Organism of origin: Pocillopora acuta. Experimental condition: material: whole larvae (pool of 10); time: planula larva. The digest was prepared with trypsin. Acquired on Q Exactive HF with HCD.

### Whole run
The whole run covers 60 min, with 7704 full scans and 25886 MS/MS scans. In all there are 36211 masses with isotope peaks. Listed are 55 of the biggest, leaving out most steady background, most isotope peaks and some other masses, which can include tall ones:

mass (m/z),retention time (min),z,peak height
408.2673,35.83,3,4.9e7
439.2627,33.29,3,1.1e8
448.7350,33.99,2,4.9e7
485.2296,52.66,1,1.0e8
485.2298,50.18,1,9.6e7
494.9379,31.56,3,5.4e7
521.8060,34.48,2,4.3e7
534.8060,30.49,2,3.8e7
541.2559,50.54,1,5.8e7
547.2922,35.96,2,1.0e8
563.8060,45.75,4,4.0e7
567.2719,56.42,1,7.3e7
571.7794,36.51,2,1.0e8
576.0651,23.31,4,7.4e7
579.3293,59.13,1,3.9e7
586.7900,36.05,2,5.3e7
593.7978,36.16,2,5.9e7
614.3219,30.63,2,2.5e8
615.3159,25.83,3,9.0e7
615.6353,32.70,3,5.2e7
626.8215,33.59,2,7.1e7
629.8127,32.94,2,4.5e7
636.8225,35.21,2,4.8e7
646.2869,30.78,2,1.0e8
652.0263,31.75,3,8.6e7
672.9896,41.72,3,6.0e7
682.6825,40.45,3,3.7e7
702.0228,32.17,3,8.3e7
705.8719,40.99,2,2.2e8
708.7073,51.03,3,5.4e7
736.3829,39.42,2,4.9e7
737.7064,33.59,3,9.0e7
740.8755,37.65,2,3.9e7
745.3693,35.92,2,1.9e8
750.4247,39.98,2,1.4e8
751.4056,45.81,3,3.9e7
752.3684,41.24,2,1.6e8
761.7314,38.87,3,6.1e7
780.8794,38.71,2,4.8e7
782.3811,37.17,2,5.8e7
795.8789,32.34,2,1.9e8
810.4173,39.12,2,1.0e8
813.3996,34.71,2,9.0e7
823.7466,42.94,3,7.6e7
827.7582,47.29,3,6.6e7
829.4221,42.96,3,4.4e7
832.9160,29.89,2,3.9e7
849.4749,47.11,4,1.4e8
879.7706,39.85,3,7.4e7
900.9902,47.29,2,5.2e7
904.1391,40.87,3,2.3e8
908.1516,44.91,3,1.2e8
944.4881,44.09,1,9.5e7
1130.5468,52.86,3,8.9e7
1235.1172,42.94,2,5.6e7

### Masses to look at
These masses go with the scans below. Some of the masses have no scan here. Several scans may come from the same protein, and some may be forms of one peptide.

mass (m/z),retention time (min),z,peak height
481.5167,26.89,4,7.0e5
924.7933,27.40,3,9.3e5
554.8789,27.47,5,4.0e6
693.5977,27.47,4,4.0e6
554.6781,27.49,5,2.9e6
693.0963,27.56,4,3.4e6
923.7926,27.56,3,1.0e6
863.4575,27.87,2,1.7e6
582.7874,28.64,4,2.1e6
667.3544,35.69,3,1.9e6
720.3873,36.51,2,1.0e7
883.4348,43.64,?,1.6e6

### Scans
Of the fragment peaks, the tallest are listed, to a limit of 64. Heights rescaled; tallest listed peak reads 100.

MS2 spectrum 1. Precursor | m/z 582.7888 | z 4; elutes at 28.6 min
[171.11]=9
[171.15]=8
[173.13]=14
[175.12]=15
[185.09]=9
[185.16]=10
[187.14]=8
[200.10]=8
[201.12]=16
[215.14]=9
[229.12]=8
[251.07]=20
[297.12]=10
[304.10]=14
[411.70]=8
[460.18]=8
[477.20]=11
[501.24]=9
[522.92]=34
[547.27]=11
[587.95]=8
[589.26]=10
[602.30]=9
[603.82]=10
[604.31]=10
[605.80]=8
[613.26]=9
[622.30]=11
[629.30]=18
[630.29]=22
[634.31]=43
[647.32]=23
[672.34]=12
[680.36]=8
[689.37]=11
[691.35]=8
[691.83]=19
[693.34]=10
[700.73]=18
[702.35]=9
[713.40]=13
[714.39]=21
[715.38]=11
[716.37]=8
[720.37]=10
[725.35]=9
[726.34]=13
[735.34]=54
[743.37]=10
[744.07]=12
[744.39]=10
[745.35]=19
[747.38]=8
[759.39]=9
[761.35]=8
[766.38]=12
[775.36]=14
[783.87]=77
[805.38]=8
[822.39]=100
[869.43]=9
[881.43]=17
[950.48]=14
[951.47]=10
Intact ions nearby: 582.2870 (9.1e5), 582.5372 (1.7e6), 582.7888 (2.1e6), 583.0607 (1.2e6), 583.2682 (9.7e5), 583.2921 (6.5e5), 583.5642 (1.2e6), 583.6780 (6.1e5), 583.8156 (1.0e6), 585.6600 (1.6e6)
Match: QANYLGIPSDGPYKPSHYRY via the M+2 peak
Conf.: 99%
Also possible: n/a
Source protein: Adenosylhomocysteinase (pdam_00017020, A0A3M6V2N5, Pocillopora damicornis)
Peak annotations: 501.24 (y(3)) | 822.39 (y(6)) | 411.70 (y(6)^2+) | 950.48 (y(7)) | 605.80 (y(9)^2+) | 634.31 (y(10)^2+) | 691.83 (y(11)^2+) | 735.34 (y(12)^2+) | 783.87 (y(13)^2+) | 522.92 (y(13)^3+) | 200.10 (b(2)) | 477.20 (b(4)) | 647.32 (b(6)) | 726.34 (y(12)-18^2+) | 775.36 (y(13)-17^2+) | 297.12 (b(3)-17) | 460.18 (b(4)-17) | 629.30 (b(6)-18) | 630.29 (b(6)-17) | 743.37 (b(7)-17) | 171.11 (int LG) | 185.09 (int PS)

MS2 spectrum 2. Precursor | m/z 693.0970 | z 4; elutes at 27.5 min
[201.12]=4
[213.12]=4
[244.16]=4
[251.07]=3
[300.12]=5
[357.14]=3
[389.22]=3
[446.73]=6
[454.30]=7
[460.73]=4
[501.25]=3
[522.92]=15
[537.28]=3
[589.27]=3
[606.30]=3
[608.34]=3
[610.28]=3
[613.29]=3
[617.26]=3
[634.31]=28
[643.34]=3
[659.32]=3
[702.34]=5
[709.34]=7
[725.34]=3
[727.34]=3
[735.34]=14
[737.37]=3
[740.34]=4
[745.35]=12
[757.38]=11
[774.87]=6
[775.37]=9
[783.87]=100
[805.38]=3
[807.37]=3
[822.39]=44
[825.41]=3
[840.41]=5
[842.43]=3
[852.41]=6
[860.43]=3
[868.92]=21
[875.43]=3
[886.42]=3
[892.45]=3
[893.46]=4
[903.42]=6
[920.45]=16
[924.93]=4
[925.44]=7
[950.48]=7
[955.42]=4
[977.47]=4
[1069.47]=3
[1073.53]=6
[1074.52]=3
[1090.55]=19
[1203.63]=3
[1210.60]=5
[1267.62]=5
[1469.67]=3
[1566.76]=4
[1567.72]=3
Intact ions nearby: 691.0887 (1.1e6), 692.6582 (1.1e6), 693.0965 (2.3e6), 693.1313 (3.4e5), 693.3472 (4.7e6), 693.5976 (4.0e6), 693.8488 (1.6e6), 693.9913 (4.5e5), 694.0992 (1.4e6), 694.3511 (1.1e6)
Match: LSDKQANYLGIPSDGPYKPSHYRY
Conf.: 99%
Also possible: n/a
Source protein: Adenosylhomocysteinase (pdam_00017020, A0A3M6V2N5, Pocillopora damicornis)
Peak annotations: 501.25 (y(3)) | 725.34 (y(5)) | 822.39 (y(6)) | 950.48 (y(7)) | 1210.60 (y(9)) | 1267.62 (y(10)) | 634.31 (y(10)^2+) | 1469.67 (y(12)) | 735.34 (y(12)^2+) | 783.87 (y(13)^2+) | 522.92 (y(13)^3+) | 840.41 (y(14)^2+) | 868.92 (y(15)^2+) | 201.12 (b(2)) | 643.34 (b(6)) | 757.38 (b(7)) | 920.45 (b(8)) | 460.73 (b(8)^2+) | 1090.55 (b(10)) | 1203.63 (b(11)) | 774.87 (y(13)-18^2+) | 903.42 (b(8)-17) | 1073.53 (b(10)-17) | 892.45 (a(8)) | 300.12 (int PSD) | 357.14 (int PSDG) | 389.22 (int PYK) | 775.37 (y(13)-18^2+ isotope)

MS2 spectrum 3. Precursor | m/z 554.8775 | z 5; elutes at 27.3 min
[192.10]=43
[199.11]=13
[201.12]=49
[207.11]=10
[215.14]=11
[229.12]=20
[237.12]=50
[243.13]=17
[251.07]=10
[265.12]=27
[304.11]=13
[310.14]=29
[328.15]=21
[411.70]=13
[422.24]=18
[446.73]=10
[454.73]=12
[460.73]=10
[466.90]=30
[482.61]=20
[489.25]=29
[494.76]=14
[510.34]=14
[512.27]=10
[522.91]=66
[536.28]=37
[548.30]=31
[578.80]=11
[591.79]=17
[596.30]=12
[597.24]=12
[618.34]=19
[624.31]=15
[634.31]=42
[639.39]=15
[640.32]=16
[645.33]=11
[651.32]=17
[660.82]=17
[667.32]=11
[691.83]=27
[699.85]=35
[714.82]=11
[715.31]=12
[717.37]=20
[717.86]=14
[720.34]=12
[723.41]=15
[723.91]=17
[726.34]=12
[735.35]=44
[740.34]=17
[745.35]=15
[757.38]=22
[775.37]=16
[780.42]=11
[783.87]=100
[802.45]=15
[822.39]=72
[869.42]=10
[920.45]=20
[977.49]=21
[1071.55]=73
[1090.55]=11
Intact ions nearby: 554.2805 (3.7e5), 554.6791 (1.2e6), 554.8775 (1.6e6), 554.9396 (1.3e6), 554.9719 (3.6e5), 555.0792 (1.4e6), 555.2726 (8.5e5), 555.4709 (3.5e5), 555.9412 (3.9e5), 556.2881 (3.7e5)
Match: LSDKQANYLGIPSDGPYKPSHYRY via the M+1 peak
Conf.: 90%
Also possible: n/a
Source protein: Adenosylhomocysteinase (pdam_00017020, A0A3M6V2N5, Pocillopora damicornis)
Peak annotations: 822.39 (y(6)) | 411.70 (y(6)^2+) | 634.31 (y(10)^2+) | 691.83 (y(11)^2+) | 735.35 (y(12)^2+) | 783.87 (y(13)^2+) | 522.91 (y(13)^3+) | 201.12 (b(2)) | 757.38 (b(7)) | 920.45 (b(8)) | 460.73 (b(8)^2+) | 1090.55 (b(10)) | 726.34 (y(12)-18^2+)

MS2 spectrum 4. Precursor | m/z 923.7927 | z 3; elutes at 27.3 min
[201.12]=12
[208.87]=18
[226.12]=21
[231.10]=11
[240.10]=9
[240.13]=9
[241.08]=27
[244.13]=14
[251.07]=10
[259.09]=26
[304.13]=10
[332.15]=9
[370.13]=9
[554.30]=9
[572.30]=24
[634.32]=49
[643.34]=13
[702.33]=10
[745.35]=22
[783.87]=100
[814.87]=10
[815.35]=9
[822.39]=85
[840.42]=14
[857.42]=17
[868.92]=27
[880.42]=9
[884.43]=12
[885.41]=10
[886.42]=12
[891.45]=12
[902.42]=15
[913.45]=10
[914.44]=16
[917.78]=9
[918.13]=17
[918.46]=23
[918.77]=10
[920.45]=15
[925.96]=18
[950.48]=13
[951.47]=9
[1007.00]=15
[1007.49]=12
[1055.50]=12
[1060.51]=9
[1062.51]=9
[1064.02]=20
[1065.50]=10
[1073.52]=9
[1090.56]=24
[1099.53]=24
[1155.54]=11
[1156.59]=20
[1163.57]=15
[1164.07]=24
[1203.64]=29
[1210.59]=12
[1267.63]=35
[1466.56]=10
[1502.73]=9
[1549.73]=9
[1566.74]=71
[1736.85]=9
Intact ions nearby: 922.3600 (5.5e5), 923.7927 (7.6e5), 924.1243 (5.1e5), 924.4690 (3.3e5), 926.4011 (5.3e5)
Same neutral mass as scan 2, at another charge and at about the same time. The peaks in common include that scan's y(6), y(7), y(9), y(10), y(10)^2+, y(13)^2+, y(14)^2+ and y(15)^2+.
Match: LSDKQANYLGIPSDGPYKPSHYRY
Conf.: 99%
Also possible: n/a
Source protein: Adenosylhomocysteinase (pdam_00017020, A0A3M6V2N5, Pocillopora damicornis)
Peak annotations: 822.39 (y(6)) | 950.48 (y(7)) | 1210.59 (y(9)) | 1267.63 (y(10)) | 634.32 (y(10)^2+) | 1566.74 (y(13)) | 783.87 (y(13)^2+) | 840.42 (y(14)^2+) | 1736.85 (y(15)) | 868.92 (y(15)^2+) | 1007.00 (y(17)^2+) | 1064.02 (y(18)^2+) | 1099.53 (y(19)^2+) | 1163.57 (y(20)^2+) | 201.12 (b(2)) | 572.30 (b(5)) | 643.34 (b(6)) | 920.45 (b(8)) | 1090.56 (b(10)) | 1203.64 (b(11)) | 1502.73 (b(14)) | 1549.73 (y(13)-17) | 1055.50 (y(18)-17^2+) | 554.30 (b(5)-18) | 902.42 (b(8)-18) | 1073.52 (b(10)-17) | 917.78 (p-18^3+) | 918.13 (p-17^3+) | 244.13 (int DK) | 1164.07 (y(20)^2+ isotope)

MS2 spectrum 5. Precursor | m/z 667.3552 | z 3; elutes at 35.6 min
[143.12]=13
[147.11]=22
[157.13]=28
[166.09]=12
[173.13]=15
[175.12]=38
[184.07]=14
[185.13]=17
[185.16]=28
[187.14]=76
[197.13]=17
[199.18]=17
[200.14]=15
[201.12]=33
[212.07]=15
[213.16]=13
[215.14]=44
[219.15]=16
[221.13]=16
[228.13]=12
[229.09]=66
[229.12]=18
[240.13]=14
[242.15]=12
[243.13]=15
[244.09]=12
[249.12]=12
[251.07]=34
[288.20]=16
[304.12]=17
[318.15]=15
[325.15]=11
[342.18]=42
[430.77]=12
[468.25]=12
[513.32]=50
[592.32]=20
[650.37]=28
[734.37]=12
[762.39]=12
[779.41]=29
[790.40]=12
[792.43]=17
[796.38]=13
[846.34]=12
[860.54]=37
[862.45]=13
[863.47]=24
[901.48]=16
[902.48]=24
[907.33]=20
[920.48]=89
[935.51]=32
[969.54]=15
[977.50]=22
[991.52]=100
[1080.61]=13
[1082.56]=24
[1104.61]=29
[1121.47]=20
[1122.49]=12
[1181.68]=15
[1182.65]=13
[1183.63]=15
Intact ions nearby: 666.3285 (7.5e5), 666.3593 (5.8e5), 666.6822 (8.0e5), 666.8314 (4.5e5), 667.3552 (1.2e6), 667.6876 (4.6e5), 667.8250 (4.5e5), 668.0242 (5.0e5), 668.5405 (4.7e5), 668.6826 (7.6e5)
Match: LAQDYEVTGYPTLKVFR
Conf.: 90%
Also possible: n/a
Source protein: Protein disulfide-isomerase (PMEA_00012854, A0AAU9WW04, Pocillopora meandrina)
Peak annotations: 175.12 (y(1)) | 860.54 (y(7)) | 430.77 (y(7)^2+) | 1080.61 (y(9)) | 1181.68 (y(10)) | 185.13 (b(2)) | 790.40 (b(14)^2+) | 1122.49 (b(10)-18) | 157.13 (a(2))

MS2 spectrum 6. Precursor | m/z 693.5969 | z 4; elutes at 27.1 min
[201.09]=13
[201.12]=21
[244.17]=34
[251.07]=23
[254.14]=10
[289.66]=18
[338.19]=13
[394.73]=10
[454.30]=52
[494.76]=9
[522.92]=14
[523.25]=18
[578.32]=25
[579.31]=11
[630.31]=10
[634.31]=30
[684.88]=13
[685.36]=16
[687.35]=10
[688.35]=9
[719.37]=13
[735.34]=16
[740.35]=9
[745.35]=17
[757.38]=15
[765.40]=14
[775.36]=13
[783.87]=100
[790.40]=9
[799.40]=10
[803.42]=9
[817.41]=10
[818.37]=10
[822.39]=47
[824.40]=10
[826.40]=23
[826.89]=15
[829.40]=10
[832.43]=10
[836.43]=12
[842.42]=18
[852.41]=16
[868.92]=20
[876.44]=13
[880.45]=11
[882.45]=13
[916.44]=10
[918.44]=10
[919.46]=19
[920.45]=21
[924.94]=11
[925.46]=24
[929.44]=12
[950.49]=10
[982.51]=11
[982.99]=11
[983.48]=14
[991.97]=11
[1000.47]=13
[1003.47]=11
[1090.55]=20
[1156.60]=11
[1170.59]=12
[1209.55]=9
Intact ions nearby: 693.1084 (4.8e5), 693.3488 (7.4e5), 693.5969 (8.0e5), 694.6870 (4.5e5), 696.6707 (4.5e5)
Match: LSDKQANYLGIPSDGPYKPSHYRY via the M+2 peak
Conf.: 90%
Also possible: n/a
Source protein: Adenosylhomocysteinase (pdam_00017020, A0A3M6V2N5, Pocillopora damicornis)
Peak annotations: 822.39 (y(6)) | 950.49 (y(7)) | 634.31 (y(10)^2+) | 735.34 (y(12)^2+) | 783.87 (y(13)^2+) | 522.92 (y(13)^3+) | 868.92 (y(15)^2+) | 925.46 (y(16)^2+) | 201.12 (b(2)) | 757.38 (b(7)) | 920.45 (b(8)) | 1090.55 (b(10)) | 775.36 (y(13)-17^2+) | 740.35 (b(7)-17) | 685.36 (b(13)-18^2+) | 523.25 (y(13)^3+ isotope)

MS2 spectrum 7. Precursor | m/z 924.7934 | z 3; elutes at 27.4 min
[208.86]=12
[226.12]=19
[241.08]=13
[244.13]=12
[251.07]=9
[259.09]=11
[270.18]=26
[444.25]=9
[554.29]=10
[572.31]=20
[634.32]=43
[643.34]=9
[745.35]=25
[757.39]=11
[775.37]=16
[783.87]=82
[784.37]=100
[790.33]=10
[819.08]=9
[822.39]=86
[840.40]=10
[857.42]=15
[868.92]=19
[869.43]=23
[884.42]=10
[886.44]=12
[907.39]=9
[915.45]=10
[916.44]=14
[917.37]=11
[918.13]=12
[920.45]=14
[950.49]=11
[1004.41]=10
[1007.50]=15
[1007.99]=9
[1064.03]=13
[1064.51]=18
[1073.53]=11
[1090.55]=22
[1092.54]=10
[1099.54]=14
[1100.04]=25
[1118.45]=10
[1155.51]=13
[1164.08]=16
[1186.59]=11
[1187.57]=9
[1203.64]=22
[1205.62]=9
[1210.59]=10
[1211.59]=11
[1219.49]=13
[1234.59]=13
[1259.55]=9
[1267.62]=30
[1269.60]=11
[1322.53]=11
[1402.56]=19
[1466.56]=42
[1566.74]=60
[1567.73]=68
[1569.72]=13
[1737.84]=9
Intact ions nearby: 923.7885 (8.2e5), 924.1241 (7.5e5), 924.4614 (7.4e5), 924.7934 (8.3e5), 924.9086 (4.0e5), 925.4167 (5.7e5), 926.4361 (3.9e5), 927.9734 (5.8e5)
Match: LSDKQANYLGIPSDGPYKPSHYRY via the M+3 peak
Conf.: 99%
Also possible: n/a
Source protein: Adenosylhomocysteinase (pdam_00017020, A0A3M6V2N5, Pocillopora damicornis)
Peak annotations: 822.39 (y(6)) | 950.49 (y(7)) | 1210.59 (y(9)) | 1267.62 (y(10)) | 634.32 (y(10)^2+) | 1566.74 (y(13)) | 783.87 (y(13)^2+) | 840.40 (y(14)^2+) | 868.92 (y(15)^2+) | 1064.03 (y(18)^2+) | 1099.54 (y(19)^2+) | 444.25 (b(4)) | 572.31 (b(5)) | 643.34 (b(6)) | 757.39 (b(7)) | 920.45 (b(8)) | 1090.55 (b(10)) | 1203.64 (b(11)) | 775.37 (y(13)-17^2+) | 554.29 (b(5)-18) | 1073.53 (b(10)-17) | 918.13 (p-17^3+) | 244.13 (int DK) | 784.37 (y(13)^2+ isotope) | 869.43 (y(15)^2+ isotope) | 1100.04 (y(19)^2+ isotope) | 1211.59 (y(9) isotope) | 1567.73 (y(13) isotope)

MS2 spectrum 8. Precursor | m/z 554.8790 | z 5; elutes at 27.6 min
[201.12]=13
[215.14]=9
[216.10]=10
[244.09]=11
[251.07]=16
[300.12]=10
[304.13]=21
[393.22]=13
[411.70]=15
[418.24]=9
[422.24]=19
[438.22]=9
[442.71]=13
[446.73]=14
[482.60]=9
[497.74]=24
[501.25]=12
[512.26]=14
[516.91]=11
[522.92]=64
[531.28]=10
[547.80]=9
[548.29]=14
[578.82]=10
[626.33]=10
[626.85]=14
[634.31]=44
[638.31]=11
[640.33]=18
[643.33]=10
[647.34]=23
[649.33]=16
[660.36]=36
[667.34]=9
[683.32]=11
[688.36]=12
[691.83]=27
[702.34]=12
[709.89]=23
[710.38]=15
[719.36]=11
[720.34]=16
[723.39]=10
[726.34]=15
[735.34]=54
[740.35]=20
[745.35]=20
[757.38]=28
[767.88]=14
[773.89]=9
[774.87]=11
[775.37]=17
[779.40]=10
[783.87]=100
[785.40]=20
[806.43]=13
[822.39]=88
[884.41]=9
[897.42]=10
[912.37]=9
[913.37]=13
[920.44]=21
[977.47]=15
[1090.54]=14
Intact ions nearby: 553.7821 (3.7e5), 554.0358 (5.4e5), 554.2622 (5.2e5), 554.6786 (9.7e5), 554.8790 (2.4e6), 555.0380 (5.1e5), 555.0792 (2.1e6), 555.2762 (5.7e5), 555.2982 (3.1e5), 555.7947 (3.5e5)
Match: LSDKQANYLGIPSDGPYKPSHYRY via the M+1 peak
Conf.: 99%
Also possible: n/a
Source protein: Adenosylhomocysteinase (pdam_00017020, A0A3M6V2N5, Pocillopora damicornis)
Peak annotations: 501.25 (y(3)) | 638.31 (y(4)) | 822.39 (y(6)) | 411.70 (y(6)^2+) | 634.31 (y(10)^2+) | 691.83 (y(11)^2+) | 735.34 (y(12)^2+) | 783.87 (y(13)^2+) | 522.92 (y(13)^3+) | 201.12 (b(2)) | 643.33 (b(6)) | 757.38 (b(7)) | 920.44 (b(8)) | 1090.54 (b(10)) | 683.32 (y(11)-17^2+) | 726.34 (y(12)-18^2+) | 774.87 (y(13)-18^2+) | 775.37 (y(13)-17^2+) | 740.35 (b(7)-17) | 300.12 (int PSD)

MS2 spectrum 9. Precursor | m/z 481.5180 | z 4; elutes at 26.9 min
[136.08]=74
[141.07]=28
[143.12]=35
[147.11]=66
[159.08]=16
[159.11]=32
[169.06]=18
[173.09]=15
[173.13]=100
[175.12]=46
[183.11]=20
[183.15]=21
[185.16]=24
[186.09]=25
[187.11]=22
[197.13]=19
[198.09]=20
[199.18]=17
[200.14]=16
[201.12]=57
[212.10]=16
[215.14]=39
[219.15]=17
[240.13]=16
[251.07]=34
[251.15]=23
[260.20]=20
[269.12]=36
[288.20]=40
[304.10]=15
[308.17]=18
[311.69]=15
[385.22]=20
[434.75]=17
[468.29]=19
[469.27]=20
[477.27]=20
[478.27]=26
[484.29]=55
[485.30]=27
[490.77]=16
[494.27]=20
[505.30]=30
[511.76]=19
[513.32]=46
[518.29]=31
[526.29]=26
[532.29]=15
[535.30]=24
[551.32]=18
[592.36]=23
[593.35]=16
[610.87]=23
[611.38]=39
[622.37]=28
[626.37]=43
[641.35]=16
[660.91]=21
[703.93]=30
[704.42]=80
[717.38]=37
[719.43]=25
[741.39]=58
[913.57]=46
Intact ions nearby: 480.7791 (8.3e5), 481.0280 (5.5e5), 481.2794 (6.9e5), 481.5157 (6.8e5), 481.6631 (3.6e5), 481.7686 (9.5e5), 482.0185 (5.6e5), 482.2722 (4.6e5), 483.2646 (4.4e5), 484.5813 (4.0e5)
Match: KGLSVHFVSNIDGTHLAK
Conf.: 99%
Also possible: n/a
Source protein: Glucose-6-phosphate isomerase (pdam_00004838, A0A3M6U946, Pocillopora damicornis)
Peak annotations: 147.11 (y(1)) | 468.29 (y(4)) | 626.37 (y(6)) | 741.39 (y(7)) | 485.30 (b(5)) | 622.37 (b(6)) | 311.69 (b(6)^2+) | 385.22 (b(7)^2+) | 434.75 (b(8)^2+) | 478.27 (b(9)^2+) | 535.30 (b(10)^2+) | 200.14 (y(2)-18) | 201.12 (y(2)-17) | 551.32 (y(5)-18) | 469.27 (b(9)-18^2+) | 526.29 (b(10)-18^2+) | 477.27 (p-17^4+)

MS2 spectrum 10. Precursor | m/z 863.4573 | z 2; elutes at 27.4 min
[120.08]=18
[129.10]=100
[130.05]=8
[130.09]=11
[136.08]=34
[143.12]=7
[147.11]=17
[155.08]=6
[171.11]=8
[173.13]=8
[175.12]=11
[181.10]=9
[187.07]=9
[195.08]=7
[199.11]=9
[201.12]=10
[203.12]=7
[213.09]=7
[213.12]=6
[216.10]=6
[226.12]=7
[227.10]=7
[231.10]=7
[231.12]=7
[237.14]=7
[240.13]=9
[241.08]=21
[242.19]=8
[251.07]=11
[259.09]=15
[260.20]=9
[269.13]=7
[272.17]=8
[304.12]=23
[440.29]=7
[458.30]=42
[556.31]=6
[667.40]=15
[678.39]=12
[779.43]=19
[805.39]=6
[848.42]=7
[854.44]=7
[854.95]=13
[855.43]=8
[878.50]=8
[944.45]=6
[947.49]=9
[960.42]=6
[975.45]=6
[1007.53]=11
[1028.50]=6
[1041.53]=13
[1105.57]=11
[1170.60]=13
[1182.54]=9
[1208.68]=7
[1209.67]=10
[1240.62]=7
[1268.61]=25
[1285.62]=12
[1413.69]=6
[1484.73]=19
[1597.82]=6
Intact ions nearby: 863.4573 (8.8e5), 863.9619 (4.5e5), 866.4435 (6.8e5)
Match: KLAQDYEVTGYPTLK
Conf.: 99%
Also possible: n/a
Source protein: Protein disulfide-isomerase (PMEA_00012854, A0AAU9WW04, Pocillopora meandrina)
Peak annotations: 147.11 (y(1)) | 260.20 (y(2)) | 458.30 (y(4)) | 678.39 (y(6)) | 779.43 (y(7)) | 878.50 (y(8)) | 1007.53 (y(9)) | 1170.60 (y(10)) | 1285.62 (y(11)) | 1413.69 (y(12)) | 1484.73 (y(13)) | 1597.82 (y(14)) | 242.19 (b(2)) | 556.31 (b(5)) | 848.42 (b(7)) | 947.49 (b(8)) | 1105.57 (b(10)) | 1268.61 (b(11)) | 129.10 (y(1)-18) | 130.09 (y(1)-17) | 440.29 (y(4)-18) | 1240.62 (a(11)) | 854.44 (p-18^2+) | 854.95 (p-17^2+) | 171.11 (int PT-28) | 173.13 (int VT-28) | 181.10 (int PT-18) | 199.11 (int PT) | 201.12 (int VT) | 136.08 (imm(Y))

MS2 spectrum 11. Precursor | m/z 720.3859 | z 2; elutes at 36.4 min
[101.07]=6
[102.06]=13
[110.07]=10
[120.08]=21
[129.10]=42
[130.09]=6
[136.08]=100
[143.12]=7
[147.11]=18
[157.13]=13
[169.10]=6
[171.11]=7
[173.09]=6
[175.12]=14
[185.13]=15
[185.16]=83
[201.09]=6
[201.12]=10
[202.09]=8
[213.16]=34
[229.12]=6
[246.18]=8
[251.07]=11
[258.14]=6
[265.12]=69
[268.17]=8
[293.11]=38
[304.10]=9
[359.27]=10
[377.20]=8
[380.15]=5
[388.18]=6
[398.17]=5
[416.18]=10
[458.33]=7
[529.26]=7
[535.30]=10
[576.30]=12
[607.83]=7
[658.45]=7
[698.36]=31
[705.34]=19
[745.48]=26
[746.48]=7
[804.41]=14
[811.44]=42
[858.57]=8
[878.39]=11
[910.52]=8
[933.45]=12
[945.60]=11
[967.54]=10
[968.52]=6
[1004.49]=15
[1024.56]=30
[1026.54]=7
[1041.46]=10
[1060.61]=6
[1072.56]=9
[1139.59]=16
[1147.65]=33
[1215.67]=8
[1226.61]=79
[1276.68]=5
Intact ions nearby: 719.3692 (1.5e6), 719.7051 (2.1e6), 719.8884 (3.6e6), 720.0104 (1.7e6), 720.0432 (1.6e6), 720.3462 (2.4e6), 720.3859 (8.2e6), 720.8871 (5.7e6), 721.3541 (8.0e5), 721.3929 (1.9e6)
Match: YESDSISSLVIVK
Conf.: 99%
Also possible: n/a
Source protein: UPAR/Ly6 domain-containing protein (pdam_00017939, A0A3M6UV60, Pocillopora damicornis)
Peak annotations: 147.11 (y(1)) | 246.18 (y(2)) | 359.27 (y(3)) | 458.33 (y(4)) | 658.45 (y(6)) | 745.48 (y(7)) | 858.57 (y(8)) | 945.60 (y(9)) | 1060.61 (y(10)) | 1147.65 (y(11)) | 1276.68 (y(12)) | 293.11 (b(2)) | 380.15 (b(3)) | 129.10 (y(1)-18) | 130.09 (y(1)-17) | 265.12 (a(2)) | 102.06 (imm(E)) | 136.08 (imm(Y))
Probable co-eluting peptide: VISDGGVIYFNVR (2+), giving 175.12 (y(1)) | 213.16 (b(2)) | 529.26 (b(6)) | 535.30 (y(4)) | 698.36 (y(5)) | 811.44 (y(6)) | 910.52 (y(7)) | 967.54 (y(8)) | 1024.56 (y(9)) | 1139.59 (y(10)) | 1226.61 (y(11))

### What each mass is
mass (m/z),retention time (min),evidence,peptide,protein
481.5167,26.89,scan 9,KGLSVHFVSNIDGTHLAK,Glucose-6-phosphate isomerase (A0A3M6U946)
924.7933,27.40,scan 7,LSDKQANYLGIPSDGPYKPSHYRY via the M+3 peak,Adenosylhomocysteinase (A0A3M6V2N5)
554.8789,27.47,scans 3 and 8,LSDKQANYLGIPSDGPYKPSHYRY via the M+1 peak,Adenosylhomocysteinase (A0A3M6V2N5)
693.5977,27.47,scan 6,LSDKQANYLGIPSDGPYKPSHYRY via the M+2 peak,Adenosylhomocysteinase (A0A3M6V2N5)
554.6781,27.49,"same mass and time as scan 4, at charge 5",LSDKQANYLGIPSDGPYKPSHYRY,Adenosylhomocysteinase (A0A3M6V2N5)
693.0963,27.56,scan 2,LSDKQANYLGIPSDGPYKPSHYRY,Adenosylhomocysteinase (A0A3M6V2N5)
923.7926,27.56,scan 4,LSDKQANYLGIPSDGPYKPSHYRY,Adenosylhomocysteinase (A0A3M6V2N5)
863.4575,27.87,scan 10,KLAQDYEVTGYPTLK,Protein disulfide-isomerase (A0AAU9WW04)
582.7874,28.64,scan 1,QANYLGIPSDGPYKPSHYRY via the M+2 peak,Adenosylhomocysteinase (A0A3M6V2N5)
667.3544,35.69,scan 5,LAQDYEVTGYPTLKVFR,Protein disulfide-isomerase (A0AAU9WW04)
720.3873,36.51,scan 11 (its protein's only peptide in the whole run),YESDSISSLVIVK,UPAR/Ly6 domain-containing protein (A0A3M6UV60) (rests on one peptide)
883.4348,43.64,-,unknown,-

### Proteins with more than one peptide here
- Scans 1, 2, 3, 4, 6, 7 and 8: 2 peptides of Adenosylhomocysteinase (pdam_00017020, A0A3M6V2N5, Pocillopora damicornis). These scans cover residues 411-434 of its 434 residues.
- Scans 5 and 10: 2 peptides of Protein disulfide-isomerase (PMEA_00012854, A0AAU9WW04, Pocillopora meandrina). These scans cover residues 248-265 of its 651 residues.